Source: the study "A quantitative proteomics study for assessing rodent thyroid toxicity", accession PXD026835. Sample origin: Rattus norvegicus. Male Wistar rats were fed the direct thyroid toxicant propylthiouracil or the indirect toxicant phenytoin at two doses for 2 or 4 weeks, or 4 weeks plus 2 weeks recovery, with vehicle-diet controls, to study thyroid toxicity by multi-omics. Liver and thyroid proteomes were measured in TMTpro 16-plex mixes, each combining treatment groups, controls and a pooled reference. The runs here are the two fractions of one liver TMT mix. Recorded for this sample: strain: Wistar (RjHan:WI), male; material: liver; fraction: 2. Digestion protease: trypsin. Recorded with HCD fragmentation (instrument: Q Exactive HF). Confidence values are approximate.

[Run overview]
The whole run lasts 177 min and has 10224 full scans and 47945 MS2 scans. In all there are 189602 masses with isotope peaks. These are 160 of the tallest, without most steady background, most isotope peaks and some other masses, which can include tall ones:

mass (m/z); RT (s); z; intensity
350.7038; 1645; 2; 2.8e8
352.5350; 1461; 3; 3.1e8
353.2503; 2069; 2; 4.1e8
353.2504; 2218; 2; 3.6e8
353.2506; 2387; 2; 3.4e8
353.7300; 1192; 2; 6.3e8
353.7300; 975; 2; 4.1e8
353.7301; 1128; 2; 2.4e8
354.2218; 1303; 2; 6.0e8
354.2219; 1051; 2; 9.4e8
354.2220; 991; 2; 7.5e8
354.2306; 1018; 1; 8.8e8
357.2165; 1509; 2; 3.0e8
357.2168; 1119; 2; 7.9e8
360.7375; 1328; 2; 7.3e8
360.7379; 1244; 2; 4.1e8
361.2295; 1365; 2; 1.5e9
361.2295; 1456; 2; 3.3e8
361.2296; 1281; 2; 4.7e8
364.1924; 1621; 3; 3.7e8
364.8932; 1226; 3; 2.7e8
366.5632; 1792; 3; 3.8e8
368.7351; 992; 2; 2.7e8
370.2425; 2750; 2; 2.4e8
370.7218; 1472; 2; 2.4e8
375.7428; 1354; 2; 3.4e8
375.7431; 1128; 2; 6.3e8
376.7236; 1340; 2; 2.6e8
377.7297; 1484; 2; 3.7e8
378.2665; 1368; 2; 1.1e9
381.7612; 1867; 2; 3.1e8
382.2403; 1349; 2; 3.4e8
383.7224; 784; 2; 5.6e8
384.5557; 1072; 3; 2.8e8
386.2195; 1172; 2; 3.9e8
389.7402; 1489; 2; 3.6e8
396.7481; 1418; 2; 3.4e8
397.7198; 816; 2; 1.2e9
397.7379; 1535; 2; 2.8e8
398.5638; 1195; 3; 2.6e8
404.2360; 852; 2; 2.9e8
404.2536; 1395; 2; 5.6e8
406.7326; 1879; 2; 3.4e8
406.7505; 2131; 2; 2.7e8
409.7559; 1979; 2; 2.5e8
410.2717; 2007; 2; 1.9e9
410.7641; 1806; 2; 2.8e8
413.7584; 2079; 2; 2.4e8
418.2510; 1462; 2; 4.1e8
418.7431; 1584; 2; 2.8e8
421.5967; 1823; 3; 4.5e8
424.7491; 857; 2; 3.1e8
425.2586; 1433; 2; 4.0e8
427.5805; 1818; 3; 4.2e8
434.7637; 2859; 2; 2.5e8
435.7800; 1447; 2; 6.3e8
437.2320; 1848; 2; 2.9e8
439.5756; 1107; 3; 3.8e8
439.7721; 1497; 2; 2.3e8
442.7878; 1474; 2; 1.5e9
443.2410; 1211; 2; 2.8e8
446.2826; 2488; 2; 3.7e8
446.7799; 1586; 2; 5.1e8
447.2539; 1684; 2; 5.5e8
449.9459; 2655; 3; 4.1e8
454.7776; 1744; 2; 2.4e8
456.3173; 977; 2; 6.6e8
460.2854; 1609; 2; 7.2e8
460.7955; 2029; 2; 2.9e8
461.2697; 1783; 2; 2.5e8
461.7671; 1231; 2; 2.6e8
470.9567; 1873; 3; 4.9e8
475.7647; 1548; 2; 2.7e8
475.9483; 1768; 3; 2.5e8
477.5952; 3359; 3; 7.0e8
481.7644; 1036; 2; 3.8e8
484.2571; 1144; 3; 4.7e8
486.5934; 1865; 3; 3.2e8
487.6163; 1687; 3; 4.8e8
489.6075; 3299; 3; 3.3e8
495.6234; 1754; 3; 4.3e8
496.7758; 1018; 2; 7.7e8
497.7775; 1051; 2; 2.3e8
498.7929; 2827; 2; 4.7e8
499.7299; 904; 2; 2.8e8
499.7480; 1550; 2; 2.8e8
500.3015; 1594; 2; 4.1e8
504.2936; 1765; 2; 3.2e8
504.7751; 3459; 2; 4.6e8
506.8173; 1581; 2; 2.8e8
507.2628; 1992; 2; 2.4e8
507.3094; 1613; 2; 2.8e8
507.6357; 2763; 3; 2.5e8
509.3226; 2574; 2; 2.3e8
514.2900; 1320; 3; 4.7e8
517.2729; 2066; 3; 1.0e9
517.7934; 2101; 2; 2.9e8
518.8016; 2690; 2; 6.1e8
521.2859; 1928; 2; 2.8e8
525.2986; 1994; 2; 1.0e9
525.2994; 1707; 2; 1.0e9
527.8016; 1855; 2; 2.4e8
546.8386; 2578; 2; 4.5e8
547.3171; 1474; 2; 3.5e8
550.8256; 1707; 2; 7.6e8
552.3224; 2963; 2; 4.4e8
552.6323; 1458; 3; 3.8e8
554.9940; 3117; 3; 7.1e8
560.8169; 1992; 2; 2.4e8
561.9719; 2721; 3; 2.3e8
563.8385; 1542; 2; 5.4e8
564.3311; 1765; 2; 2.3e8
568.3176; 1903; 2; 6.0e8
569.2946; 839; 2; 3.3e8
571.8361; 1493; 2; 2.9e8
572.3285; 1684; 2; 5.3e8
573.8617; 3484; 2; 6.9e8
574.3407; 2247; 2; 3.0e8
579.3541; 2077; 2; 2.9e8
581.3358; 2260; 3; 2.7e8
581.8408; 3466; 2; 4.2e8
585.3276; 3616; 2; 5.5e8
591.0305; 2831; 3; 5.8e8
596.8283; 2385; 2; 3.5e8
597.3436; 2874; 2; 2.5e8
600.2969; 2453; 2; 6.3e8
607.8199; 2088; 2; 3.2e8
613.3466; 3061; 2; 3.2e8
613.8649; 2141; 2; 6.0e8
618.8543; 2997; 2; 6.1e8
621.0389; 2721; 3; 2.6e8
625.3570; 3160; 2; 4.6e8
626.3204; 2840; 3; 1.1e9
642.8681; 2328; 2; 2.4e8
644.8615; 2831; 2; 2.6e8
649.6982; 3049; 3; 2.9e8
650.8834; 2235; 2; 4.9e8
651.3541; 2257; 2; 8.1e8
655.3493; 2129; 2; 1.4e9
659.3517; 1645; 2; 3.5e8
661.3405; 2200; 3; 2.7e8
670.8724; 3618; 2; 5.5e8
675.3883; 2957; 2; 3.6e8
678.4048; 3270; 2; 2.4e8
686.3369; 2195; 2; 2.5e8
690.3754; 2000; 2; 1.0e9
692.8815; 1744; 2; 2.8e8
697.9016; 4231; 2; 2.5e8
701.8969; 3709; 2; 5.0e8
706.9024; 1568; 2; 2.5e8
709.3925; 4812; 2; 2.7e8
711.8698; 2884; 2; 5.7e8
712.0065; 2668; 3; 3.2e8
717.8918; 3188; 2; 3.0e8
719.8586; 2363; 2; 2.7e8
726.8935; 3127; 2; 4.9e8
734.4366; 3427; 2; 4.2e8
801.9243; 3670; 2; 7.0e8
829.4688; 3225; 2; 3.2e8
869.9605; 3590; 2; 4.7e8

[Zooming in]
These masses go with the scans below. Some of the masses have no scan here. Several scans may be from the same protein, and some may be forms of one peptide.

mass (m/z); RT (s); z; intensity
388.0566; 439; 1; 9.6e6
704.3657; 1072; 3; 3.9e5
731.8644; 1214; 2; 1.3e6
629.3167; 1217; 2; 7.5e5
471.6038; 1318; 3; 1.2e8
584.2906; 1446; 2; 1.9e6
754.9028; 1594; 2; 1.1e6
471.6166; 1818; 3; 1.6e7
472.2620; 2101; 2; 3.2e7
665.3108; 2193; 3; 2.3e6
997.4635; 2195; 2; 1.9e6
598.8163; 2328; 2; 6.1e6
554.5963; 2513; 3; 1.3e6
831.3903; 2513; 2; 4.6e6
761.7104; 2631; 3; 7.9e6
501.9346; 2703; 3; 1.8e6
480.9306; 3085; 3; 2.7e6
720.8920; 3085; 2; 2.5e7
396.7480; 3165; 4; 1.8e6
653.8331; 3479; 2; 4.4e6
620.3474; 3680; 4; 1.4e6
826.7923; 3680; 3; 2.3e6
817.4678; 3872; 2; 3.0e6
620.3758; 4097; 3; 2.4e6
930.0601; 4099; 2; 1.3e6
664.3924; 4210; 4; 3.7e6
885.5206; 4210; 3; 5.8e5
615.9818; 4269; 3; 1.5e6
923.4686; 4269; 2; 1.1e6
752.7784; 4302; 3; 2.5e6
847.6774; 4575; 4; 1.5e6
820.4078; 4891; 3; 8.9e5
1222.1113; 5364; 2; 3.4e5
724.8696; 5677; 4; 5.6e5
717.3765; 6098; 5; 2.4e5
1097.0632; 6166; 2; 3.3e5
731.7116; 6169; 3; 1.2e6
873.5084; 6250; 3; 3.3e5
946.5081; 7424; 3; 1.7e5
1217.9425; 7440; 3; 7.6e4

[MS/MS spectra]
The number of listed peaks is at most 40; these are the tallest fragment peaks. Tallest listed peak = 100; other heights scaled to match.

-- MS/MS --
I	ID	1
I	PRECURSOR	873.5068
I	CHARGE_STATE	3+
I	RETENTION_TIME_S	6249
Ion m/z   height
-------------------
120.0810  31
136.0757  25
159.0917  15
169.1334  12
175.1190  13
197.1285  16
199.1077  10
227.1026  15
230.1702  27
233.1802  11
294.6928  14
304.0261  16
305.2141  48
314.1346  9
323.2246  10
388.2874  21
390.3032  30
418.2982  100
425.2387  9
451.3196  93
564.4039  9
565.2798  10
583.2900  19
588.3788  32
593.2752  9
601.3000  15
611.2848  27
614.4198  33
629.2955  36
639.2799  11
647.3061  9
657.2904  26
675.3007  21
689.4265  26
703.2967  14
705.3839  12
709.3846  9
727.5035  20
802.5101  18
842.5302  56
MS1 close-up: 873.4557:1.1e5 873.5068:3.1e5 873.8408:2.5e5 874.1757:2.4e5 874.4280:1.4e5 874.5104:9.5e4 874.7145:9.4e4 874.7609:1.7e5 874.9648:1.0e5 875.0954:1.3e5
Sequence: (tmtpro)-LPVIDPESGNTLYILTHK(tmtpro) (prob. 90%)
Fragment ions: 418.2982 [b1+], 451.3196 [y1+], 842.5302 [b5+], 305.2141 [intact tag], 614.4198 [b3+], 588.3788 [y2+], 390.3032 [a1+], 689.4265 [y3+], 136.0757 [immonium Y], 727.5035 [b4+], 802.5101 [y4+], 197.1285 [internal PV], 227.1026 [internal PE], 294.6928 [y2++], 169.1334 [internal PV-CO], 199.1077 [internal PE-CO], 314.1346 [internal PES], 425.2387 [internal PVID]

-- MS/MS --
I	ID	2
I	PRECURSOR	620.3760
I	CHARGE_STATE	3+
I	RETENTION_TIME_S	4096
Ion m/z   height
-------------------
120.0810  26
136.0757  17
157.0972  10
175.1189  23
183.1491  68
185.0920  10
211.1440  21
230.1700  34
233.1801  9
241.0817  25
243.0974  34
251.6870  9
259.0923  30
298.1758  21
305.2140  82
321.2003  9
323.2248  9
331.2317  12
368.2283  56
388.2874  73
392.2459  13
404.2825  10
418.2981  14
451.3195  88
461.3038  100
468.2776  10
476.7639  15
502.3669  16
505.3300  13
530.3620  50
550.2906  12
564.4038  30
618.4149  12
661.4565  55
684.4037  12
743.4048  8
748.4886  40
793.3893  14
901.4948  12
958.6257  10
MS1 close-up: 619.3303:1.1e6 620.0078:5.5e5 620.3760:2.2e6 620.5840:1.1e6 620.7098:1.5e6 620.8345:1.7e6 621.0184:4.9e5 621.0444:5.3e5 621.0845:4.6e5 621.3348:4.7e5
Sequence: (ac)-AEEPK(tmtpro)PISPLK(tmtpro) (prob. 99%)
Fragment ions: 451.3195 [y1+], 305.2140 [intact tag], 661.4565 [y3+], 748.4886 [y4+], 243.0974 [b2+], 564.4038 [y2+], 298.1758 [internal PIS], 331.2317 [y3++], 901.4948 [b5+], 958.6257 [y6+]

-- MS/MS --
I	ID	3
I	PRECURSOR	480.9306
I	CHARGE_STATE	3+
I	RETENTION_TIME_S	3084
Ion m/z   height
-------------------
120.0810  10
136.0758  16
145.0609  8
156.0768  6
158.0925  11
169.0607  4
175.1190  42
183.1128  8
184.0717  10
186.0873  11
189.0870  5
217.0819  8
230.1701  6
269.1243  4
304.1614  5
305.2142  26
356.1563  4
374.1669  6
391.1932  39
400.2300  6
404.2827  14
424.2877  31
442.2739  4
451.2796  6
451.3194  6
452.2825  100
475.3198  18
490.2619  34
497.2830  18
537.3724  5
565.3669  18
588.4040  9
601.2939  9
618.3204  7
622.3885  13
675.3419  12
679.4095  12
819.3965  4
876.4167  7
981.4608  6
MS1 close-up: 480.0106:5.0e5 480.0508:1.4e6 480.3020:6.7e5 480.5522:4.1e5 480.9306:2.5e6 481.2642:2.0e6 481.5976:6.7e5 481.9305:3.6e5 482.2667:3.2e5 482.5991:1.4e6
Sequence: (tmtpro)-FIGGSGQVSER (prob. 99%)
Fragment ions: 452.2825 [b1+], 175.1190 [y1+], 391.1932 [y3+], 490.2619 [y4+], 424.2877 [a1+], 305.2142 [intact tag], 565.3669 [b2+], 622.3885 [b3+], 679.4095 [b4+], 675.3419 [y6+], 186.0873 [internal GQ], 158.0925 [y1-NH3+], 120.0810 [immonium F], 601.2939 [y5-NH3+], 217.0819 [internal SE], 145.0609 [internal GS], 618.3204 [y5+], 876.4167 [y9+], 374.1669 [y3-NH3+], 304.1614 [y2+], 537.3724 [a2+], 189.0870 [internal SE-CO], 819.3965 [y8+]

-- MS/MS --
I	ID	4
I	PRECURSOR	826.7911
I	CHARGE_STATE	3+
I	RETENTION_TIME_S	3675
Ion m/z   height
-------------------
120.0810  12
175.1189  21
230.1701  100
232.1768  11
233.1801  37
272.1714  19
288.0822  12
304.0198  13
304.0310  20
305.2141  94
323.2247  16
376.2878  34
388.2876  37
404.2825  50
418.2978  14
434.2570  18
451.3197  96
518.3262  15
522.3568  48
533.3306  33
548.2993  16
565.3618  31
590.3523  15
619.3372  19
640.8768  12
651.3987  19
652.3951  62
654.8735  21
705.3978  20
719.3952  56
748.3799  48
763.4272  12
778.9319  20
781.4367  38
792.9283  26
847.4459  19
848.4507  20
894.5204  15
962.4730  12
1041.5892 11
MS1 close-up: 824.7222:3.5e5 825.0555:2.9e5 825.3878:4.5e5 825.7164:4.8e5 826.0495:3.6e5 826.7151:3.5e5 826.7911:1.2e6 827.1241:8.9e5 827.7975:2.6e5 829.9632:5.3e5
Sequence: (tmtpro)-VNK(tmtpro)DNEEFIESNK(tmtpro) (prob. 99%)
Fragment ions: 451.3197 [y1+], 305.2141 [intact tag], 652.3951 [y3+], 719.3952 [b7++], 404.2825 [b1+], 781.4367 [y4+], 376.2878 [a1+], 533.3306 [b4++], 565.3618 [y2+], 792.9283 [b8++], 654.8735 [b6++], 518.3262 [b2+], 590.3523 [b5++], 894.5204 [y5+], 763.4272 [y4-H2O+], 120.0810 [immonium F], 1041.5892 [y6+]

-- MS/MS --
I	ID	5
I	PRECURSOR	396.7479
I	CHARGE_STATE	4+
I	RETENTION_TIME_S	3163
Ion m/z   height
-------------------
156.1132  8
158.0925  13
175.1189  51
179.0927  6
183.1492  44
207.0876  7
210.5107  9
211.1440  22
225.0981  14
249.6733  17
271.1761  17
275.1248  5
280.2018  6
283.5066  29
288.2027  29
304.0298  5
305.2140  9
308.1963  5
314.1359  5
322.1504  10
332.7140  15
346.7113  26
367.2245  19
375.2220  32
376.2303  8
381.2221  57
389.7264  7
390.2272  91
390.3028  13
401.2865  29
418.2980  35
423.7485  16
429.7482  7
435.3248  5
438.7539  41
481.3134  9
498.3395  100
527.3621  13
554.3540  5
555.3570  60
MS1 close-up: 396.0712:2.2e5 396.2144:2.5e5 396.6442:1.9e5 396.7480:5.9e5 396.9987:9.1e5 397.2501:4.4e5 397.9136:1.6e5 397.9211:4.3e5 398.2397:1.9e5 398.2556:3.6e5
Sequence: (tmtpro)-IHHSPPLPILR (prob. 99%)
Fragment ions: 498.3395 [y4+], 390.2272 [b4++], 555.3570 [b2+], 381.2221 [b4-H2O++], 175.1189 [y1+], 183.1492 [internal PL-CO], 438.7539 [b5++], 418.2980 [b1+], 401.2865 [y3+], 288.2027 [y2+], 346.7113 [b3++], 211.1440 [internal PL], 249.6733 [y4++], 271.1761 [y2-NH3+], 225.0981 [internal HS], 158.0925 [y1-NH3+], 527.3621 [a2+], 390.3028 [a1+], 322.1504 [internal HSP], 305.2140 [intact tag], 481.3134 [y4-NH3+], 207.0876 [internal HS-H2O], 429.7482 [b5-H2O++], 275.1248 [internal HH], 308.1963 [internal PPL]

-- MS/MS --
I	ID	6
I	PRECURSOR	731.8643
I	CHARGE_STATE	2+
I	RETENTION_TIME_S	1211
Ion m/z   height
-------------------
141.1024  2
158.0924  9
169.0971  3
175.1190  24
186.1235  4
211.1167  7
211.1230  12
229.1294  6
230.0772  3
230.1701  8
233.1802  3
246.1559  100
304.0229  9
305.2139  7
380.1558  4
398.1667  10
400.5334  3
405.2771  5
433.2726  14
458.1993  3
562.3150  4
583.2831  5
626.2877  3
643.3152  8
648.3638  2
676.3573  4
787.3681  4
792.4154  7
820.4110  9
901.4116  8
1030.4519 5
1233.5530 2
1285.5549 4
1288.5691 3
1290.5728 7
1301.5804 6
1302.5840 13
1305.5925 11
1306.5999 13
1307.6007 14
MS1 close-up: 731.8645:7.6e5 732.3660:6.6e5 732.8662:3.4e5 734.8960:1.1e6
Sequence: (tmtpro)-QENGSPAGGDAR (prob. 99%)
Fragment ions: 246.1559 [y2+], 175.1190 [y1+], 433.2726 [b1+], 398.1667 [internal PAGGD], 820.4110 [b5+], 158.0924 [y1-NH3+], 901.4116 [y10+], 643.3152 [y7+], 305.2139 [intact tag], 792.4154 [a5+], 229.1294 [y2-NH3+], 405.2771 [a1+], 1030.4519 [y11+], 562.3150 [b2+], 676.3573 [b3+], 787.3681 [y9+], 169.0971 [internal PA], 458.1993 [y5-NH3+], 626.2877 [y7-NH3+], 230.0772 [internal GGD], 141.1024 [internal PA-CO], 648.3638 [a3+]

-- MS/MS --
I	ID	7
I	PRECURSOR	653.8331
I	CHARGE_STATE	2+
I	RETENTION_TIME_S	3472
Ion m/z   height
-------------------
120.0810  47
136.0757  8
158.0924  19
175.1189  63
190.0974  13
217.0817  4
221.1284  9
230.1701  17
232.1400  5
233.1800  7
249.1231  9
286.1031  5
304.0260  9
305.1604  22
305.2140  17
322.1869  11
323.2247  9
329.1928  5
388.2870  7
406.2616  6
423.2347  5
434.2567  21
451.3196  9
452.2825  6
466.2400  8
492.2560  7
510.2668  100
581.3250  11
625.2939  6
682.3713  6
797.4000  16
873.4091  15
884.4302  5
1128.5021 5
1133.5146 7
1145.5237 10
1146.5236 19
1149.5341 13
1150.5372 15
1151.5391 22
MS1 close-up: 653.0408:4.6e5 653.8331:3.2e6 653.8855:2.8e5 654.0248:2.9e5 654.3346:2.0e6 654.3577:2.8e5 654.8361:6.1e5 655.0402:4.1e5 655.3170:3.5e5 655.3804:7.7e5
Sequence: (tmtpro)-EFTDSTFR (prob. 99%)
Fragment ions: 510.2668 [y4+], 175.1189 [y1+], 120.0810 [immonium F], 305.1604 [y2-NH3+], 434.2567 [b1+], 158.0924 [y1-NH3+], 305.2140 [intact tag], 797.4000 [b4+], 873.4091 [y7+], 322.1869 [y2+], 581.3250 [b2+], 249.1231 [internal FT], 221.1284 [internal FT-CO], 492.2560 [y4-H2O+], 406.2616 [a1+], 682.3713 [b3+], 625.2939 [y5+], 423.2347 [y3+], 884.4302 [b5+], 217.0817 [internal TD]

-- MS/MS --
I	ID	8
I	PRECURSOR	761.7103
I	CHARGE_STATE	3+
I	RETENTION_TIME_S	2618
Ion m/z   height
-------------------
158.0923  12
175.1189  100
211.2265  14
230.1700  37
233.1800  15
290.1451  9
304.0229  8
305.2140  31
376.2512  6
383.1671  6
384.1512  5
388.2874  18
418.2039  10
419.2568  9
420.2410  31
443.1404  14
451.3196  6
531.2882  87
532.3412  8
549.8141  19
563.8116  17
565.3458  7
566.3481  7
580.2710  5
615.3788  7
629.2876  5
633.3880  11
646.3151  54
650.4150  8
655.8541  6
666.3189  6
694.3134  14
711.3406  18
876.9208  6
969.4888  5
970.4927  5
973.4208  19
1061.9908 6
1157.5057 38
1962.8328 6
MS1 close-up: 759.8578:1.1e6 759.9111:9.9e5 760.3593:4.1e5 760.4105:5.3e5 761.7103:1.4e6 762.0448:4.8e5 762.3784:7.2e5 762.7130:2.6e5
Sequence: (tmtpro)-DC(cam)NK(tmtpro)PSPDDDIQDR (prob. 99%)
Fragment ions: 175.1189 [y1+], 531.2882 [y4+], 646.3151 [y5+], 1157.5057 [y10+], 305.2140 [intact tag], 420.2410 [b1+], 973.4208 [y8+], 563.8116 [b4++], 443.1404 [internal PDDD], 694.3134 [b3+], 158.0923 [y1-NH3+], 418.2039 [y3+], 290.1451 [y2+], 655.8541 [b6++], 876.9208 [b10++], 666.3189 [a3+], 580.2710 [b2+], 629.2876 [y5-NH3+]

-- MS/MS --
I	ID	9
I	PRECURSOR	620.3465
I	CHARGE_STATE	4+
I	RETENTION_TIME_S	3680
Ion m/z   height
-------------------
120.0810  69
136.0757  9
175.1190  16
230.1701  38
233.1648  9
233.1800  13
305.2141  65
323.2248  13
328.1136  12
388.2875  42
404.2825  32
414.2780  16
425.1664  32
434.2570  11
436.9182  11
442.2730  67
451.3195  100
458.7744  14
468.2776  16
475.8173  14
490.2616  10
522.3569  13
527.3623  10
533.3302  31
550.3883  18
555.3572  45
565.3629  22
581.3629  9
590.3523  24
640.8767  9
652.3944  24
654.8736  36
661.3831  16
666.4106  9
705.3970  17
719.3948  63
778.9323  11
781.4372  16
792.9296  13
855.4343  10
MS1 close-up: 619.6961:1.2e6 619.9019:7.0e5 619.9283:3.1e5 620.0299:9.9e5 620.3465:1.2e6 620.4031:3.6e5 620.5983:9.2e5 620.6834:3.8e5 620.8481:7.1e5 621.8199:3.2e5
The same neutral mass as scan 4, in a different charge state and at about the same time. Recurring here: that scan's b5++, b6++, b7++, b8++, y1+, y2+, y3+ and y4+.
Sequence: (tmtpro)-VNK(tmtpro)DNEEFIESNK(tmtpro) (prob. 99%)
Fragment ions: 451.3195 [y1+], 120.0810 [immonium F], 305.2141 [intact tag], 719.3948 [b7++], 654.8736 [b6++], 404.2825 [b1+], 533.3302 [b4++], 590.3523 [b5++], 652.3944 [y3+], 565.3629 [y2+], 781.4372 [y4+], 475.8173 [b3++], 792.9296 [b8++]

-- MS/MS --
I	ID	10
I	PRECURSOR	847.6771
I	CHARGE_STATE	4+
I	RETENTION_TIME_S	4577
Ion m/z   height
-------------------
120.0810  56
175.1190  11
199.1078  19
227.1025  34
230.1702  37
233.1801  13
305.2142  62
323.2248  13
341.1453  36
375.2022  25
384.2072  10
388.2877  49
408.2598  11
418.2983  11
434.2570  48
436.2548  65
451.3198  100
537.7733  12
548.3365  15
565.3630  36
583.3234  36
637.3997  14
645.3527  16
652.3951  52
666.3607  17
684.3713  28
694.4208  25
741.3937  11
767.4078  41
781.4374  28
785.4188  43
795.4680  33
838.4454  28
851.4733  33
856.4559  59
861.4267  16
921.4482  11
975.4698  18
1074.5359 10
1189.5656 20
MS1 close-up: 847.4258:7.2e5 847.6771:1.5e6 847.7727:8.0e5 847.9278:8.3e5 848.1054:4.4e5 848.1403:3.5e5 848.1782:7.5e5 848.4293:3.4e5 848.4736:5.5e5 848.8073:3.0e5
Sequence: (tmtpro)-MFTTAPENVDK(tmtpro)EDEDFQESNK(tmtpro) isolated at M+1 (prob. 85%)
Fragment ions: 451.3198 [y1+], 436.2548 [b1+], 305.2142 [intact tag], 856.4559 [b5+], 120.0810 [immonium F], 652.3951 [y3+], 785.4188 [b4+], 767.4078 [b4-H2O+], 341.1453 [internal PEN], 565.3630 [y2+], 583.3234 [b2+], 227.1025 [internal PE], 781.4374 [y4+], 684.3713 [b3+], 838.4454 [b5-H2O+], 199.1078 [internal PE-CO], 666.3607 [b3-H2O+], 548.3365 [y2-NH3+], 408.2598 [a1+]

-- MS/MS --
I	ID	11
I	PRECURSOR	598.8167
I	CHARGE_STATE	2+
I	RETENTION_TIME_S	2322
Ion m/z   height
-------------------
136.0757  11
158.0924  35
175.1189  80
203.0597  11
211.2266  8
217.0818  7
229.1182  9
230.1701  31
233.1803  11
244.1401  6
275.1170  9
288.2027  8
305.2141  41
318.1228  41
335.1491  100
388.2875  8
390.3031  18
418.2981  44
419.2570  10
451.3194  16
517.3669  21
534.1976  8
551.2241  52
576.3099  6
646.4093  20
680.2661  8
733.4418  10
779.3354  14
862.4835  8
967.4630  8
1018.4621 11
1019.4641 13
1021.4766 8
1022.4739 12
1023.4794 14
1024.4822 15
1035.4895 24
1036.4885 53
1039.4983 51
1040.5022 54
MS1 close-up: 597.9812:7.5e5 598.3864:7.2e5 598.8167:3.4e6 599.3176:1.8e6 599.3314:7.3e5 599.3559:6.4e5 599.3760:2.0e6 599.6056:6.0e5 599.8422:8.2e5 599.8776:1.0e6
Sequence: (tmtpro)-LVESEC(cam)R (prob. 95%)
Fragment ions: 335.1491 [y2+], 175.1189 [y1+], 551.2241 [y4+], 418.2981 [b1+], 318.1228 [y2-NH3+], 305.2141 [intact tag], 158.0924 [y1-NH3+], 517.3669 [b2+], 646.4093 [b3+], 390.3031 [a1+], 779.3354 [y6+], 733.4418 [b4+], 229.1182 [internal VE], 680.2661 [y5+], 862.4835 [b5+], 534.1976 [y4-NH3+], 217.0818 [internal ES]

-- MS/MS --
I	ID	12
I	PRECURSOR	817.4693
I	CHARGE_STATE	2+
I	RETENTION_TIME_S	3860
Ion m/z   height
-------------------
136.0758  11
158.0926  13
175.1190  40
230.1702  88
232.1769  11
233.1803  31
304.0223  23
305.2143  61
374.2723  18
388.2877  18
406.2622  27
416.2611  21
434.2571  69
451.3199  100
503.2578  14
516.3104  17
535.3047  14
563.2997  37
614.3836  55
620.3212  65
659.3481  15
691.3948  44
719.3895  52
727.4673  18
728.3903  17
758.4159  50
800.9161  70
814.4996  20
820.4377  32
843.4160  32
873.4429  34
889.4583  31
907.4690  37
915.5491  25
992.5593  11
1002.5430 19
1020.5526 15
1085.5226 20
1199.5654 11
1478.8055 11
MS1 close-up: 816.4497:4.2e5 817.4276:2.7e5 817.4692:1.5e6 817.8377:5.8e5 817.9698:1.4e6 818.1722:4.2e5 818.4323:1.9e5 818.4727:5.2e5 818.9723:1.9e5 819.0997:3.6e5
Sequence: (tmtpro)-EEGVTSLYK(tmtpro) (prob. 99%)
Fragment ions: 451.3199 [y1+], 434.2571 [b1+], 620.3212 [b3+], 305.2143 [intact tag], 614.3836 [y2+], 719.3895 [b4+], 691.3948 [a4+], 563.2997 [b2+], 907.4690 [b6+], 820.4377 [b5+], 889.4583 [b6-H2O+], 406.2622 [a1+], 915.5491 [y5+], 814.4996 [y4+], 1002.5430 [b7-H2O+], 727.4673 [y3+], 1020.5526 [b7+], 535.3047 [a2+], 136.0758 [immonium Y], 992.5593 [a7+]

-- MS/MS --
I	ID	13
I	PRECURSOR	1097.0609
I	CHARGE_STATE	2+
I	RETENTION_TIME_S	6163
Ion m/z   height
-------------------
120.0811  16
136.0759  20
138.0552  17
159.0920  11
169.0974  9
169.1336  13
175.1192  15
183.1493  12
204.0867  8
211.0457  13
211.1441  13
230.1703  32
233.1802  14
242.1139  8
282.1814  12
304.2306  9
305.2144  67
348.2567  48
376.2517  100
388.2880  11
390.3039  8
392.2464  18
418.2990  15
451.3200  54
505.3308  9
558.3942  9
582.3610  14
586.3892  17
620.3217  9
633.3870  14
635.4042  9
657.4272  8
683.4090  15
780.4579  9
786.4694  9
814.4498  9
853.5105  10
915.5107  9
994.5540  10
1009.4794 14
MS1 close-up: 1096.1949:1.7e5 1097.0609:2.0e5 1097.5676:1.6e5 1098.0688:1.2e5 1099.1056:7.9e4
Sequence: (tmtpro)-APLAEEWDYMTMK(tmtpro) (prob. 99%)
Fragment ions: 376.2517 [b1+], 305.2144 [intact tag], 451.3200 [y1+], 348.2567 [a1+], 136.0759 [immonium Y], 586.3892 [b3+], 683.4090 [y3+], 582.3610 [y2+], 211.1441 [internal PL], 183.1493 [internal PL-CO], 282.1814 [internal PLA], 159.0920 [immonium W], 786.4694 [b5+], 814.4498 [y4+], 558.3942 [a3+], 915.5107 [b6+], 657.4272 [b4+]
Probable co-eluting peptide: (tmtpro)-SIQFVDWC(cam)PTGFK(tmtpro) (2+, m/z 1097.09): 505.3308 [b2+], 633.3870 [b3+], 780.4579 [b4+], 853.5105 [y5+], 994.5540 [b6+]

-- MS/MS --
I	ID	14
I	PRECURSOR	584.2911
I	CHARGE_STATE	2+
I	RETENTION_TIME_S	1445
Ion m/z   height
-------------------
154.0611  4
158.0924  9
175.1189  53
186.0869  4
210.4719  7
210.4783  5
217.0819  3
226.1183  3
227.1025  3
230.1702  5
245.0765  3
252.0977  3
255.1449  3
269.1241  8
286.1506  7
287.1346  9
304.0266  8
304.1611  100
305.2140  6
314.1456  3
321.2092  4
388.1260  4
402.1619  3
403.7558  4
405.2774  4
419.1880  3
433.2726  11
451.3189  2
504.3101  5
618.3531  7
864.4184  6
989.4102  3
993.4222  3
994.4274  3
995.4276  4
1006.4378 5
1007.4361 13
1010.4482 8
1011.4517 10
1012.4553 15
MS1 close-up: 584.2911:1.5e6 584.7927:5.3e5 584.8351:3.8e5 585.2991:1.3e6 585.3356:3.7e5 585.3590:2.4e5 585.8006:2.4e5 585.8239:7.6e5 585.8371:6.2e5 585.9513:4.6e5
Sequence: (tmtpro)-QANMDER (prob. 99%)
Fragment ions: 304.1611 [y2+], 175.1189 [y1+], 433.2726 [b1+], 158.0924 [y1-NH3+], 287.1346 [y2-NH3+], 618.3531 [b3+], 286.1506 [y2-H2O+], 864.4184 [b5+], 305.2140 [intact tag], 504.3101 [b2+], 186.0869 [internal AN], 405.2774 [a1+], 419.1880 [y3+], 217.0819 [internal DE-CO], 402.1619 [y3-NH3+], 245.0765 [internal DE]

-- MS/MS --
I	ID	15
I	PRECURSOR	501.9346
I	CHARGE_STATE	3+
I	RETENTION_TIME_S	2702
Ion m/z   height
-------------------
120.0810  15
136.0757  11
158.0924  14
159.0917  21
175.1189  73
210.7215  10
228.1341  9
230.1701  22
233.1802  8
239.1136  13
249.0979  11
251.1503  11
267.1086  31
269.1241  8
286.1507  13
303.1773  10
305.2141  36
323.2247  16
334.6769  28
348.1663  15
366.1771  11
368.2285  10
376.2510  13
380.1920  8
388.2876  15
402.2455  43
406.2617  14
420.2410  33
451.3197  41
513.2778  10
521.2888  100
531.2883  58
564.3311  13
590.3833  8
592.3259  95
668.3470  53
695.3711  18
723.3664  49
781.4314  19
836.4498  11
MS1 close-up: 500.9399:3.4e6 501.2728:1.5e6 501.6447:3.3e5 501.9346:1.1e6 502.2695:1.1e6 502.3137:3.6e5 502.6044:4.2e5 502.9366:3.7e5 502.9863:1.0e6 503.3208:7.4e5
Sequence: (tmtpro)-ESAMLGAHLDR (prob. 98%)
Fragment ions: 521.2888 [b2+], 592.3259 [b3+], 175.1189 [y1+], 668.3470 [y6+], 723.3664 [b4+], 305.2141 [intact tag], 334.6769 [y6++], 781.4314 [y7+], 695.3711 [a4+], 158.0924 [y1-NH3+], 406.2617 [a1+], 564.3311 [a3+], 251.1503 [internal HL], 366.1771 [internal HLD], 836.4498 [b5+]

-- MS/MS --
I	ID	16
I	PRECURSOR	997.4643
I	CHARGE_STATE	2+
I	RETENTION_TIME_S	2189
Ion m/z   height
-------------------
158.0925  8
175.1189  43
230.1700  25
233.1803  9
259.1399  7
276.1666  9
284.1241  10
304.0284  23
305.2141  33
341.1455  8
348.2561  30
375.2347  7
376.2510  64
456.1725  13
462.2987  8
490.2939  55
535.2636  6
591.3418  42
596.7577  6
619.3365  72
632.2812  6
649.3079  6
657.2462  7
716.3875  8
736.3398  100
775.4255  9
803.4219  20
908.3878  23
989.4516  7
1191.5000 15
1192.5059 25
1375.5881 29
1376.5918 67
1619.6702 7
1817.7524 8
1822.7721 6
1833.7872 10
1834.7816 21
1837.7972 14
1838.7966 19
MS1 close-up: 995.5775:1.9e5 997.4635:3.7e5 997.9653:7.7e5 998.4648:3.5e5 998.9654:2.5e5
Sequence: (tmtpro)-ANEPSPGEGDSNC(cam)VTR (prob. 99%)
Fragment ions: 736.3398 [y6+], 619.3365 [b3+], 376.2510 [b1+], 490.2939 [b2+], 175.1189 [y1+], 591.3418 [a3+], 305.2141 [intact tag], 348.2561 [a1+], 1375.5881 [y13+], 908.3878 [y8+], 803.4219 [b5+], 1191.5000 [y11+], 456.1725 [internal PGEGD], 284.1241 [internal PGE], 775.4255 [a5+], 276.1666 [y2+], 462.2987 [a2+], 716.3875 [b4+], 341.1455 [internal NEP], 158.0925 [y1-NH3+], 375.2347 [y3+], 259.1399 [y2-NH3+], 649.3079 [y5+], 632.2812 [y5-NH3+], 535.2636 [y4+]

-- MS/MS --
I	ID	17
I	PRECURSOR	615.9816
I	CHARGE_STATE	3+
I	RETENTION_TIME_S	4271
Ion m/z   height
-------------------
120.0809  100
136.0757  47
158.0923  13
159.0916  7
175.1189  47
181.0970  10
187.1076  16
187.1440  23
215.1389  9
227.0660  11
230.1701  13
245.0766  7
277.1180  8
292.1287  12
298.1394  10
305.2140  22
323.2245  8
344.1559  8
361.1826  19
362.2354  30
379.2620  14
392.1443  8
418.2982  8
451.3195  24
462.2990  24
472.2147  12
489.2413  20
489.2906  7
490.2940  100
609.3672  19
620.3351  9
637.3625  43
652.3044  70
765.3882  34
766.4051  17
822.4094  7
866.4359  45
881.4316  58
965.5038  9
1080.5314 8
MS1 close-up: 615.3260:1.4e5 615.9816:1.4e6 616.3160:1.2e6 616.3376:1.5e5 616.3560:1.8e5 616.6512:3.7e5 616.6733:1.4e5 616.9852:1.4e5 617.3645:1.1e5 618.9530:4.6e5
Sequence: (tmtpro)-GQFEDVTLYQGER (prob. 99%)
Fragment ions: 120.0809 [immonium F], 490.2940 [b2+], 652.3044 [y5+], 881.4316 [b5+], 136.0757 [immonium Y], 175.1189 [y1+], 866.4359 [y7+], 637.3625 [b3+], 765.3882 [y6+], 362.2354 [b1+], 462.2990 [a2+], 187.1440 [internal TL-CO], 305.2140 [intact tag], 489.2413 [y4+], 361.1826 [y3+], 609.3672 [a3+], 766.4051 [b4+], 158.0923 [y1-NH3+], 292.1287 [internal YQ], 472.2147 [y4-NH3+], 227.0660 [internal ED-H2O], 181.0970 [y3++], 215.1389 [internal TL], 620.3351 [b3-NH3+], 965.5038 [y8+], 344.1559 [y3-NH3+], 277.1180 [internal FE], 1080.5314 [y9+], 392.1443 [internal FED], 245.0766 [internal ED]

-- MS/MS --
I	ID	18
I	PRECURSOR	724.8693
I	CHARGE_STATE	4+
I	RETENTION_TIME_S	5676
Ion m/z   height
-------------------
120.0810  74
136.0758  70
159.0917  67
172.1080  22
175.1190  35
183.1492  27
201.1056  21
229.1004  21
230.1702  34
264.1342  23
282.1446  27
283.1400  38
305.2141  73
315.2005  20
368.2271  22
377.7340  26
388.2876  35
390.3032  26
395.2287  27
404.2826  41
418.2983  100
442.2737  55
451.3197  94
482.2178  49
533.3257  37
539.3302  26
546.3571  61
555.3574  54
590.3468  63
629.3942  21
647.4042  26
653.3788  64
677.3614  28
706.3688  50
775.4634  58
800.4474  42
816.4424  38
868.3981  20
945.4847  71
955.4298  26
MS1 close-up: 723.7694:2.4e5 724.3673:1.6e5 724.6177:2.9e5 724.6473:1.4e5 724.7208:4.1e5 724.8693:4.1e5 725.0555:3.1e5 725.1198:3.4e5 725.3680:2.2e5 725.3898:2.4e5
Sequence: (tmtpro)-LQTQPPSLPGQPPMYSGTIDC(cam)FR isolated at M+2 (prob. 90%)
Fragment ions: 418.2983 [b1+], 120.0810 [immonium F], 305.2141 [intact tag], 136.0758 [immonium Y], 546.3571 [b2+], 775.4634 [b4+], 482.2178 [y3+], 283.1400 [internal PGQ], 175.1190 [y1+], 282.1446 [internal PPS], 395.2287 [internal PPSL], 390.3032 [a1+], 955.4298 [y8+], 647.4042 [b3+], 264.1342 [internal PPS-H2O], 629.3942 [b3-H2O+], 868.3981 [y7+]

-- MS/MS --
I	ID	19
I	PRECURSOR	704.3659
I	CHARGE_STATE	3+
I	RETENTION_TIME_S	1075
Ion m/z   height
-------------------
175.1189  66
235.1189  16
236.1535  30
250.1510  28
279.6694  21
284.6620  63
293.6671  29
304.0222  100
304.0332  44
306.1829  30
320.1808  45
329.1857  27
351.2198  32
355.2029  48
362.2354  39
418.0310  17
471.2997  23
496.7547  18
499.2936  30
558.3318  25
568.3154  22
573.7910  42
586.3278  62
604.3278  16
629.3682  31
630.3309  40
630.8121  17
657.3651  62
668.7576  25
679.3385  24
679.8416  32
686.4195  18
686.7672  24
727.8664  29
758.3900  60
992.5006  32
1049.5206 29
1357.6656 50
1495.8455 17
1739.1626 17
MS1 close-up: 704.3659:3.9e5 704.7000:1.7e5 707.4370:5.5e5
Sequence: (tmtpro)-GHSAPPGGPGPHQQQAGAR (prob. 99%)
Fragment ions: 175.1189 [y1+], 284.6620 [b3-H2O++], 657.3651 [b4+], 586.3278 [b3+], 758.3900 [y7+], 1357.6656 [y14+], 320.1808 [b4-H2O++], 573.7910 [y11++], 630.3309 [y6+], 362.2354 [b1+], 992.5006 [y9+], 679.8416 [y14++ isotope], 629.3682 [a4+], 499.2936 [b2+], 727.8664 [y15++], 293.6671 [b3++], 1049.5206 [y10+], 250.1510 [b2++], 329.1857 [b4++], 558.3318 [a3+], 679.3385 [y14++], 471.2997 [a2+], 568.3154 [b3-H2O+], 496.7547 [y9++], 630.8121 [y13++], 235.1189 [internal PH]

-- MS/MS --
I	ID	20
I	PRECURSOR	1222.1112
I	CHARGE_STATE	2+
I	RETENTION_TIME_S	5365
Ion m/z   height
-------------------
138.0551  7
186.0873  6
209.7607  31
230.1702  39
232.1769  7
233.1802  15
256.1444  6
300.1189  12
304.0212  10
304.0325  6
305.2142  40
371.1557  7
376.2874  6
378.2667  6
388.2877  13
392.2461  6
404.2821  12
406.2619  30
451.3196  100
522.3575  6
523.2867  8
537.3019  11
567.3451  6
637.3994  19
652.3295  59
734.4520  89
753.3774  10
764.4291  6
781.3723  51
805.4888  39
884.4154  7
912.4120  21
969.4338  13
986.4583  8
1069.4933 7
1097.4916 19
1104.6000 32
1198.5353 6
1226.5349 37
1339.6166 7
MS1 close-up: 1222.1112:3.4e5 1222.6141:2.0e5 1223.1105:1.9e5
Sequence: (tmtpro)-TMDEMGQEIPSDAPWK(tmtpro) (prob. 99%)
Fragment ions: 451.3196 [y1+], 734.4520 [y3+], 652.3295 [b3+], 781.3723 [b4+], 305.2142 [intact tag], 805.4888 [y4+], 1226.5349 [b8+], 1104.6000 [y7+], 406.2619 [b1+], 912.4120 [b5+], 637.3994 [y2+], 1097.4916 [b7+], 969.4338 [b6+], 300.1189 [internal PSD], 537.3019 [b2+], 753.3774 [a4+], 371.1557 [internal PSDA], 1339.6166 [b9+], 1069.4933 [a7+], 884.4154 [a5+], 1198.5353 [a8+], 378.2667 [a1+], 186.0873 [internal GQ]

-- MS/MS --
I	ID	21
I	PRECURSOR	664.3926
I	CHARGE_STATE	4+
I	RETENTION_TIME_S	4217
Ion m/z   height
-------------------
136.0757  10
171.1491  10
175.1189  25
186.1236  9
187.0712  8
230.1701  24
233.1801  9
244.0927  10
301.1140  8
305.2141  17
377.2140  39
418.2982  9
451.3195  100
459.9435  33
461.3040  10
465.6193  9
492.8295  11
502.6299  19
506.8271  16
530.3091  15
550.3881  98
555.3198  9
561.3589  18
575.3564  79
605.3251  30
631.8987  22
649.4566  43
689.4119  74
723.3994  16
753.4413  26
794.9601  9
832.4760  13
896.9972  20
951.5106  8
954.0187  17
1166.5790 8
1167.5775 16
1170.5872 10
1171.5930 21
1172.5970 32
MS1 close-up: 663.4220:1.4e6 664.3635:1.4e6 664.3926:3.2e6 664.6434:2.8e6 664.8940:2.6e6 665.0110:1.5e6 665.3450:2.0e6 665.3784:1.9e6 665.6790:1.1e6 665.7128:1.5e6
Sequence: (tmtpro)-LERPVIHIDQTGENVVVK(tmtpro) (prob. 99%)
Fragment ions: 451.3195 [y1+], 550.3881 [y2+], 575.3564 [b7++], 689.4119 [b9++], 649.4566 [y3+], 459.9435 [b9+++], 753.4413 [b10++], 631.8987 [b8++], 896.9972 [b13++], 502.6299 [b10+++], 305.2141 [intact tag], 954.0187 [b14++], 506.8271 [b6++], 832.4760 [b12++], 244.0927 [internal DQ], 418.2982 [b1+], 555.3198 [b12+++], 794.9601 [b11-H2O++], 301.1140 [internal GEN], 187.0712 [internal GE]

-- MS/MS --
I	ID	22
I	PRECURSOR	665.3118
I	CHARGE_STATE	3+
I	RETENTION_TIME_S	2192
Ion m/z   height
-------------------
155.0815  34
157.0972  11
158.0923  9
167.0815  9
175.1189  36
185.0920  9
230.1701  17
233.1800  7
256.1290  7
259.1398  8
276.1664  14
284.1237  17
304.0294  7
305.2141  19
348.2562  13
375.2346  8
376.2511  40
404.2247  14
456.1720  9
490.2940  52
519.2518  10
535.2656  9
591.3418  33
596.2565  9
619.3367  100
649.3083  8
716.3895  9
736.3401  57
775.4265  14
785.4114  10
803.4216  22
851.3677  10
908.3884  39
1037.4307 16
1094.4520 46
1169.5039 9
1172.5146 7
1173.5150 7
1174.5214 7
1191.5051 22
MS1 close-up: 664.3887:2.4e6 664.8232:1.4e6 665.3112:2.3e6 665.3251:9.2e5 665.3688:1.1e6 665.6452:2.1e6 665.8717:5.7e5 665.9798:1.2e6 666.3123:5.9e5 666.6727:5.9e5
Same neutral mass as scan 16, in a different charge state and at about the same time. The peaks in common include scan 16's y1+, y2+, y3+, y4+, y5+, y6+, y8+ and y11+.
Sequence: (tmtpro)-ANEPSPGEGDSNC(cam)VTR (prob. 99%)
Fragment ions: 619.3367 [b3+], 736.3401 [y6+], 490.2940 [b2+], 1094.4520 [y10+], 376.2511 [b1+], 908.3884 [y8+], 175.1189 [y1+], 155.0815 [internal PG], 591.3418 [a3+], 803.4216 [b5+], 1191.5051 [y11+], 305.2141 [intact tag], 284.1237 [internal PGE], 1037.4307 [y9+], 276.1664 [y2+], 775.4265 [a5+], 348.2562 [a1+], 157.0972 [internal PS-CO], 851.3677 [y7+], 785.4114 [b5-H2O+], 456.1720 [internal PGEGD], 185.0920 [internal PS], 535.2656 [y4+], 596.2565 [y11++], 716.3895 [b4+], 167.0815 [internal PS-H2O], 158.0923 [y1-NH3+], 375.2346 [y3+], 649.3083 [y5+], 259.1398 [y2-NH3+]

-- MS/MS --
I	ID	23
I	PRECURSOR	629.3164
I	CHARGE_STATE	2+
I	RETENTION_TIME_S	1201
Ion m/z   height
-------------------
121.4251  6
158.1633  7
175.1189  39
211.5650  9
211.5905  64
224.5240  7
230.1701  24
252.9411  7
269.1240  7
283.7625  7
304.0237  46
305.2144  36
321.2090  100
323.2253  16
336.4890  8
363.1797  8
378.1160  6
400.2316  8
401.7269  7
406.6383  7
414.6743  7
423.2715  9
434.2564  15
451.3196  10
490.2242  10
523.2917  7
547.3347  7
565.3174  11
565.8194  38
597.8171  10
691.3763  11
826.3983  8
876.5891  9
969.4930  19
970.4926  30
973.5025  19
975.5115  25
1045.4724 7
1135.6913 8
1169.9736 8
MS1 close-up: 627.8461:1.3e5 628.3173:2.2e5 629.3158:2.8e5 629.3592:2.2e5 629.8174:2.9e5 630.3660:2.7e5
Sequence: no reliable match

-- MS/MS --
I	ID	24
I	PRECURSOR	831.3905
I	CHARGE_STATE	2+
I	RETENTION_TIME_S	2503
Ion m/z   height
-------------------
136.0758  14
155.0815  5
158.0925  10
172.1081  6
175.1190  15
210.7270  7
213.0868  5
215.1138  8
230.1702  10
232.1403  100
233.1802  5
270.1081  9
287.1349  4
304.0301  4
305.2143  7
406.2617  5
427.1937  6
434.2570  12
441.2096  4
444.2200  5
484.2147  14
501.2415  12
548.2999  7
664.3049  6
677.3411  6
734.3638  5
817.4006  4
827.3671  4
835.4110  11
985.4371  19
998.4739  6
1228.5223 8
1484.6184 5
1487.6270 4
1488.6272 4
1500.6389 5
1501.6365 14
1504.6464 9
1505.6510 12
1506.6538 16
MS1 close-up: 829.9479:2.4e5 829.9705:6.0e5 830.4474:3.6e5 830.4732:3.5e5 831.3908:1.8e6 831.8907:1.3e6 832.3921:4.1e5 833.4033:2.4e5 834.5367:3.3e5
Sequence: (tmtpro)-ENEGTYYGPDGR (prob. 99%)
Fragment ions: 232.1403 [y2+], 985.4371 [y9+], 175.1190 [y1+], 484.2147 [y5-NH3+], 136.0758 [immonium Y], 501.2415 [y5+], 434.2570 [b1+], 835.4110 [b5+], 158.0925 [y1-NH3+], 270.1081 [internal GPD], 215.1138 [y2-NH3+], 1228.5223 [y11+], 548.2999 [b2+], 305.2143 [intact tag], 664.3049 [y6+], 677.3411 [b3+], 427.1937 [y4-NH3+], 998.4739 [b6+], 213.0868 [internal PD], 734.3638 [b4+], 406.2617 [a1+], 444.2200 [y4+], 155.0815 [internal GP], 817.4006 [b5-H2O+], 827.3671 [y7+]

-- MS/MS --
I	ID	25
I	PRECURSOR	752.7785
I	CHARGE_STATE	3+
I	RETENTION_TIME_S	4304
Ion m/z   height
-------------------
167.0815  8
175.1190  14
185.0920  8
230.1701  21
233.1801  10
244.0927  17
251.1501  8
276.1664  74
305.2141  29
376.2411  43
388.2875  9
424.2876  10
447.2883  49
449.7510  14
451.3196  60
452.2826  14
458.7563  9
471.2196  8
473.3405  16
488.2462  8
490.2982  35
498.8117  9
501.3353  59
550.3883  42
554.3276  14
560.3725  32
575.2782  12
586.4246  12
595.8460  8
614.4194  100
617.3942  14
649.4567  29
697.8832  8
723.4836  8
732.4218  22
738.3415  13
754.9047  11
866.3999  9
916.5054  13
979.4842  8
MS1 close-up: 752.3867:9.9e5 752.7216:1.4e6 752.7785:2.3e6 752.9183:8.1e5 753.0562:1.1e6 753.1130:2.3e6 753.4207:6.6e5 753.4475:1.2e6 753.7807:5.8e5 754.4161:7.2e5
Compared with scan 21, this peptide measures about 398.23 Da lighter. The peaks in common include scan 21's y1+, y2+ and y3+. Moved by the same mass, divided by the ion's charge: scan 21's b7++ to 376.2411 (b4++ here), b9++ to 490.2982 (b6++ here), b10++ to 554.3276 (b7++ here), b13++ to 697.8832 (b10++ here), b14++ to 754.9047 (b11++ here).
Sequence: (tmtpro)-PVIHIDQTGENVVVK(tmtpro) (prob. 99%)
Fragment ions: 614.4194 [b3+], 451.3196 [y1+], 501.3353 [b2+], 376.2411 [b4++], 550.3883 [y2+], 490.2982 [b6++], 305.2141 [intact tag], 649.4567 [y3+], 244.0927 [internal DQ], 473.3405 [a2+], 554.3276 [b7++], 586.4246 [a3+], 754.9047 [b11++], 697.8832 [b10++], 251.1501 [internal IH], 595.8460 [b8-H2O++]

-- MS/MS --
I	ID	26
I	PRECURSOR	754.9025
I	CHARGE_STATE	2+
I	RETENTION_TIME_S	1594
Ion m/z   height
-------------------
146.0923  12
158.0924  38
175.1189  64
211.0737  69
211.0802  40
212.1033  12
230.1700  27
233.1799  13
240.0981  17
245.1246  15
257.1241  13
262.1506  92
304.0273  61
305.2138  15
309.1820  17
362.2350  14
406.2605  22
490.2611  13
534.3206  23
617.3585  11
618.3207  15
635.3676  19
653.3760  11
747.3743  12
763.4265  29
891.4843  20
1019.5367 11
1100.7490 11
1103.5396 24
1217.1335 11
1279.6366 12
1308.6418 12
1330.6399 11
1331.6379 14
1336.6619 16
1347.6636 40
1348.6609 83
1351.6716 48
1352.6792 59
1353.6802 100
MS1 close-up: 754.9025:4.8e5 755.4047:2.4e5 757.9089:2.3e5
Sequence: (tmtpro)-TGATQQQVESR (prob. 99%)
Fragment ions: 262.1506 [y2+], 175.1189 [y1+], 158.0924 [y1-NH3+], 763.4265 [b5+], 1103.5396 [y10+], 534.3206 [b3+], 406.2605 [b1+], 891.4843 [b6+], 635.3676 [b4+], 305.2138 [intact tag], 618.3207 [y5+], 245.1246 [y2-NH3+], 490.2611 [y4+], 617.3585 [b4-H2O+], 1019.5367 [b7+]

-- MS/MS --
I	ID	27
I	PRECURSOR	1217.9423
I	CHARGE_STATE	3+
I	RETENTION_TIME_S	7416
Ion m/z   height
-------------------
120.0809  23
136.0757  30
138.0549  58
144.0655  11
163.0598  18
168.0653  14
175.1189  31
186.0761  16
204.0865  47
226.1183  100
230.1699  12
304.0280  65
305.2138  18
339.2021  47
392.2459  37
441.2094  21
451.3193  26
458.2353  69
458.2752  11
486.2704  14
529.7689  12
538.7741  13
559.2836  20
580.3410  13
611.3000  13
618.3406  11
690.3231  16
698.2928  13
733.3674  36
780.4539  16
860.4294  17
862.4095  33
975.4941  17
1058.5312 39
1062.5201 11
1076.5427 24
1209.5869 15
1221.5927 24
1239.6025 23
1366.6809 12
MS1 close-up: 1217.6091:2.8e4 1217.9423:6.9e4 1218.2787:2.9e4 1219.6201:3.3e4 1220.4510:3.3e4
Sequence: (tmtpro)-SPEDELTYPQLFTAGMLSGVFTTGIMTPGER isolated at M+2 (prob. 90%)
Fragment ions: 226.1183 [internal PQ], 458.2353 [y4+], 339.2021 [internal PQL], 1058.5312 [b7-H2O+], 392.2459 [b1+], 733.3674 [b4+], 862.4095 [b5+], 175.1189 [y1+], 136.0757 [immonium Y], 1076.5427 [b7+], 1221.5927 [b8-H2O+], 1239.6025 [b8+], 120.0809 [immonium F], 441.2094 [y4-NH3+], 559.2836 [y5+], 305.2138 [intact tag], 975.4941 [b6+], 860.4294 [y8+], 690.3231 [y6+], 1209.5869 [y11+], 486.2704 [internal PQLF], 618.3406 [b3+], 1062.5201 [y10+]

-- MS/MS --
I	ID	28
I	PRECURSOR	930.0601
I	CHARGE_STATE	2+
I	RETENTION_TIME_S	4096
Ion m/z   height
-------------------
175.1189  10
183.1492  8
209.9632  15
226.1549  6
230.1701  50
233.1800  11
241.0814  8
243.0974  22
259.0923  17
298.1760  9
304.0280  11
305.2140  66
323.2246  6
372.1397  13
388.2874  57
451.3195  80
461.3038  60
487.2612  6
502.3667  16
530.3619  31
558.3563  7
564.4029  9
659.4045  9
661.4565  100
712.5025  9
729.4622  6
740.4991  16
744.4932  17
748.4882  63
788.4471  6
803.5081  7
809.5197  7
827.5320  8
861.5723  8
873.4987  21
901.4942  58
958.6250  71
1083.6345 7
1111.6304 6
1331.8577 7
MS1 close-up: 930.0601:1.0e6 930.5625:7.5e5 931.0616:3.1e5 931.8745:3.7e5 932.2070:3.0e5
Same neutral mass as scan 2, at another charge and at about the same time. Shared peaks include scan 2's b2+, b5+, y1+, y2+, y3+, y4+ and y6+.
Sequence: (ac)-AEEPK(tmtpro)PISPLK(tmtpro) (prob. 99%)
Fragment ions: 661.4565 [y3+], 451.3195 [y1+], 958.6250 [y6+], 305.2140 [intact tag], 748.4882 [y4+], 901.4942 [b5+], 530.3619 [internal PK(tmtpro)], 243.0974 [b2+], 873.4987 [a5+], 744.4932 [y8++], 259.0923 [internal EE], 740.4991 [internal PK(tmtpro)PI], 502.3667 [internal PK(tmtpro)-CO], 372.1397 [b3+], 298.1760 [internal PIS], 659.4045 [internal EPK(tmtpro)], 564.4029 [y2+], 861.5723 [y5+], 241.0814 [internal EE-H2O], 827.5320 [internal PK(tmtpro)PIS], 1083.6345 [a7+], 788.4471 [internal EEPK(tmtpro)], 1111.6304 [b7+]

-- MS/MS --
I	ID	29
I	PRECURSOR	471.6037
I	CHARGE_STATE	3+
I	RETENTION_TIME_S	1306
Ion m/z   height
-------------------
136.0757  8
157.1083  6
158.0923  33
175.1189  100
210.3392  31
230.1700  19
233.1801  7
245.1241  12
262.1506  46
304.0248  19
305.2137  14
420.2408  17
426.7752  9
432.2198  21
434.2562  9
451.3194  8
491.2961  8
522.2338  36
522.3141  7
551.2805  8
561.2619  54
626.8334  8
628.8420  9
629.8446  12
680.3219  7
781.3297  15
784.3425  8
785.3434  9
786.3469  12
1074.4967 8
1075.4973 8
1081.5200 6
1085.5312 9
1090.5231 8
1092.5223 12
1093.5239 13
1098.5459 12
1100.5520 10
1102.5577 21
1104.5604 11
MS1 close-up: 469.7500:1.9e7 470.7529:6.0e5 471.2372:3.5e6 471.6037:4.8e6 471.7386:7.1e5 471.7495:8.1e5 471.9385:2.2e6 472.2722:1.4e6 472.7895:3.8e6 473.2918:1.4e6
Sequence: unidentified

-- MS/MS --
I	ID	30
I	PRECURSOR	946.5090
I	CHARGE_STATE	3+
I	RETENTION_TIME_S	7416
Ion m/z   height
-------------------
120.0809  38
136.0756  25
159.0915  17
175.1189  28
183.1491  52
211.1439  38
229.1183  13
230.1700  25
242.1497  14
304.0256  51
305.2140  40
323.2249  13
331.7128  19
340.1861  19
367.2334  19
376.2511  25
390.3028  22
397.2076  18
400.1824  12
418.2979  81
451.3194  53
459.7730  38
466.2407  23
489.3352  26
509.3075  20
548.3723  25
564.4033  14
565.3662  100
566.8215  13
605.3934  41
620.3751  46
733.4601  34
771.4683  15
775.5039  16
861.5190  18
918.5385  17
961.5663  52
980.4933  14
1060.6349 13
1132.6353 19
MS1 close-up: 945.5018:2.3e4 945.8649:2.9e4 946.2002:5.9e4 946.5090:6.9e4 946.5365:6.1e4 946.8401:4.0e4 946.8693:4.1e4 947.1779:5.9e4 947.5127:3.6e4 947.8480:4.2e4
Sequence: (tmtpro)-IFPIADVPLETEDLTNWLYQR (prob. 90%)
Fragment ions: 565.3662 [b2+], 418.2979 [b1+], 961.5663 [b6+], 305.2140 [intact tag], 120.0809 [immonium F], 175.1189 [y1+], 136.0756 [immonium Y], 466.2407 [y3+], 390.3028 [a1+], 340.1861 [internal PLE], 397.2076 [internal PIAD], 159.0915 [immonium W], 775.5039 [b4+], 980.4933 [y7+], 1060.6349 [b7+]

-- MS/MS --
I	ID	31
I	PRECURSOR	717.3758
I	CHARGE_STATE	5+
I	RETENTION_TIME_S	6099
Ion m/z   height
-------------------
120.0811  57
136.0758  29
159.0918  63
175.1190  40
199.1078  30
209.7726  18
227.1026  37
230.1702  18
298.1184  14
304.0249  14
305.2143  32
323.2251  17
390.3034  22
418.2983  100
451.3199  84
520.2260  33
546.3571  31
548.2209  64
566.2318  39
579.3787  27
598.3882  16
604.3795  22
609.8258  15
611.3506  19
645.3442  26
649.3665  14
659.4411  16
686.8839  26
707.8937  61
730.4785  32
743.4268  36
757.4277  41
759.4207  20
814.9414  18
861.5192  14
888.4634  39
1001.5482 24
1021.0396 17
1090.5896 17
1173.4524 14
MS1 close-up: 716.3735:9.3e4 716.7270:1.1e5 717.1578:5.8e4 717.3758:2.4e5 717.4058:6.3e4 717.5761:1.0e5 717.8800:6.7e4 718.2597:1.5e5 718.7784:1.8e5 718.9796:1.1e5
Sequence: (tmtpro)-IPEDEIWQPEPESVDVPARPITNTFLER isolated at M+1 (prob. 90%)
Fragment ions: 418.2983 [b1+], 159.0918 [immonium W], 707.8937 [y12++], 120.0811 [immonium F], 757.4277 [y13++], 175.1190 [y1+], 888.4634 [b5+], 227.1026 [internal PE], 305.2143 [intact tag], 199.1078 [internal PE-CO], 1001.5482 [b6+], 390.3034 [a1+], 759.4207 [b4+], 814.9414 [y14++], 1021.0396 [y18++], 1090.5896 [y9+]

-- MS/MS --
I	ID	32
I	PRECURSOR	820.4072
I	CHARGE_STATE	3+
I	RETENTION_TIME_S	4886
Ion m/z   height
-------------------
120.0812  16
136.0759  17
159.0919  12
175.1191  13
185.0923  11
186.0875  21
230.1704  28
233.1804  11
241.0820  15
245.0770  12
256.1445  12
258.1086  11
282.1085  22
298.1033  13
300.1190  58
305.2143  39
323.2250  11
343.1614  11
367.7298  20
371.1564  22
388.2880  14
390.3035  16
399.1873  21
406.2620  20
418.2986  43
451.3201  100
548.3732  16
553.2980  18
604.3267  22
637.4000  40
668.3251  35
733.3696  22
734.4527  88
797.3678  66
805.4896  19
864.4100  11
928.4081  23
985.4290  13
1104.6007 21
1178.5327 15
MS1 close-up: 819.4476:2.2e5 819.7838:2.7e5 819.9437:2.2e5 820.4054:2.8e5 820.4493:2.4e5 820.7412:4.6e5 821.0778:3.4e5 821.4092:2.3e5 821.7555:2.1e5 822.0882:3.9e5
Relative to scan 20, this peptide measures about 15.99 Da heavier. Shared peaks include scan 20's b1+, y1+, y2+, y3+, y4+ and y7+. Shifted by that mass: scan 20's b2+ to 553.2980, b3+ to 668.3251, b4+ to 797.3678, b5+ to 928.4081, b6+ to 985.4290.
Sequence: (tmtpro)-TM(ox)DEMGQEIPSDAPWK(tmtpro) (prob. 99%)
Fragment ions: 451.3201 [y1+], 734.4527 [y3+], 797.3678 [b4+], 300.1190 [internal PSD], 637.4000 [y2+], 305.2143 [intact tag], 668.3251 [b3+], 928.4081 [b5+], 604.3267 [b3-CH4SO+], 282.1085 [internal PSD-H2O], 371.1564 [internal PSDA], 733.3696 [b4-CH4SO+], 186.0875 [internal GQ], 1104.6007 [y7+], 406.2620 [b1+], 367.7298 [y3++], 805.4896 [y4+], 553.2980 [b2+], 1178.5327 [b8-CH4SO+], 985.4290 [b6+], 159.0919 [immonium W], 245.0770 [internal DE], 864.4100 [b5-CH4SO+], 258.1086 [internal QE], 185.0923 [internal PS]

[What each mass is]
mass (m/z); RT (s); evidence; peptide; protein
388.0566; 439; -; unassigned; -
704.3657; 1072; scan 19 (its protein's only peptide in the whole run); (tmtpro)-GHSAPPGGPGPHQQQAGAR; Fam241b (rests on one peptide)
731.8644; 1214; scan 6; (tmtpro)-QENGSPAGGDAR; Lpgat1
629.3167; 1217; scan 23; unassigned; -
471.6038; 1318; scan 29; unassigned; -
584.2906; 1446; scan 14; (tmtpro)-QANMDER; Gsn
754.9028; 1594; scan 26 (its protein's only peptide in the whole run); (tmtpro)-TGATQQQVESR; Mcrip2 (rests on one peptide)
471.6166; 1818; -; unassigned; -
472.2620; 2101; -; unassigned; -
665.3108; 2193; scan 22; (tmtpro)-ANEPSPGEGDSNC(cam)VTR; Cp
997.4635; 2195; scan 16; (tmtpro)-ANEPSPGEGDSNC(cam)VTR; Cp
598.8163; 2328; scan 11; (tmtpro)-LVESEC(cam)R; Txndc17
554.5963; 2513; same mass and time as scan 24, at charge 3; (tmtpro)-ENEGTYYGPDGR; Cp
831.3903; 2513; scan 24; (tmtpro)-ENEGTYYGPDGR; Cp
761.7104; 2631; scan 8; (tmtpro)-DC(cam)NK(tmtpro)PSPDDDIQDR; Cp
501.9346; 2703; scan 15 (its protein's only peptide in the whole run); (tmtpro)-ESAMLGAHLDR; Tmem74 (rests on one peptide)
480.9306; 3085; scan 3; (tmtpro)-FIGGSGQVSER; Maob
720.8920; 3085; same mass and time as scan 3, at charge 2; (tmtpro)-FIGGSGQVSER; Maob
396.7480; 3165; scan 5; (tmtpro)-IHHSPPLPILR; Maob
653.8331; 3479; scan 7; (tmtpro)-EFTDSTFR; Cp
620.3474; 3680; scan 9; (tmtpro)-VNK(tmtpro)DNEEFIESNK(tmtpro); a variant or close relative of Cp
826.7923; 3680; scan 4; (tmtpro)-VNK(tmtpro)DNEEFIESNK(tmtpro); a variant or close relative of Cp
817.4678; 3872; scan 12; (tmtpro)-EEGVTSLYK(tmtpro); Slc25a20
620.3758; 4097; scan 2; (ac)-AEEPK(tmtpro)PISPLK(tmtpro); Slc25a20
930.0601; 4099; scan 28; (ac)-AEEPK(tmtpro)PISPLK(tmtpro); Slc25a20
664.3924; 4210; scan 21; (tmtpro)-LERPVIHIDQTGENVVVK(tmtpro); Maob
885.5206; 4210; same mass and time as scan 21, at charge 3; (tmtpro)-LERPVIHIDQTGENVVVK(tmtpro); Maob
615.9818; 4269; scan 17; (tmtpro)-GQFEDVTLYQGER; Cp
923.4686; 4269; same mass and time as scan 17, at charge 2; (tmtpro)-GQFEDVTLYQGER; Cp
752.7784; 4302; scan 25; (tmtpro)-PVIHIDQTGENVVVK(tmtpro); Maob
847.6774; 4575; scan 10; (tmtpro)-MFTTAPENVDK(tmtpro)EDEDFQESNK(tmtpro) isolated at M+1; Cp
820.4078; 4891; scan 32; (tmtpro)-TM(ox)DEMGQEIPSDAPWK(tmtpro); Maob
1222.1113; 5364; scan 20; (tmtpro)-TMDEMGQEIPSDAPWK(tmtpro); Maob
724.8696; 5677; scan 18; (tmtpro)-LQTQPPSLPGQPPMYSGTIDC(cam)FR isolated at M+2; Slc25a20
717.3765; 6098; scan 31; (tmtpro)-IPEDEIWQPEPESVDVPARPITNTFLER isolated at M+1; Maob
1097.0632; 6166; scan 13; (tmtpro)-APLAEEWDYMTMK(tmtpro); Maob
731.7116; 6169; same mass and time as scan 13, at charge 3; (tmtpro)-APLAEEWDYMTMK(tmtpro); Maob
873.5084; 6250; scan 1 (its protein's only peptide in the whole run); (tmtpro)-LPVIDPESGNTLYILTHK(tmtpro); Prkag1 (rests on one peptide)
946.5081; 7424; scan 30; (tmtpro)-IFPIADVPLETEDLTNWLYQR; Lpgat1
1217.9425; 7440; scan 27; (tmtpro)-SPEDELTYPQLFTAGMLSGVFTTGIMTPGER isolated at M+2; Slc25a20

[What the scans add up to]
- Scans 2, 12, 18, 27 and 28: 4 peptides of Mitochondrial carnitine/acylcarnitine carrier protein (Slc25a20, P97521). These scans cover residues 2-12, 38-60, 103-133 and 259-267 of its 301 residues.
- Scans 3, 5, 13, 20, 21, 25, 31 and 32: 7 peptides of Amine oxidase [flavin-containing] B (Maob, P19643). These scans cover residues 121-149, 210-220, 231-248, 272-282 and 457-484 of its 520 residues.
- Scans 4, 7, 8, 9, 10, 16, 17, 22 and 24: 7 peptides of Ceruloplasmin (Cp, P13635) or of its close relatives.
- Scans 6 and 30: 2 peptides of Lysophosphatidylglycerol acyltransferase 1 (Lpgat1, F1LTX8). These scans cover residues 266-277 and 366-386 of its 450 residues.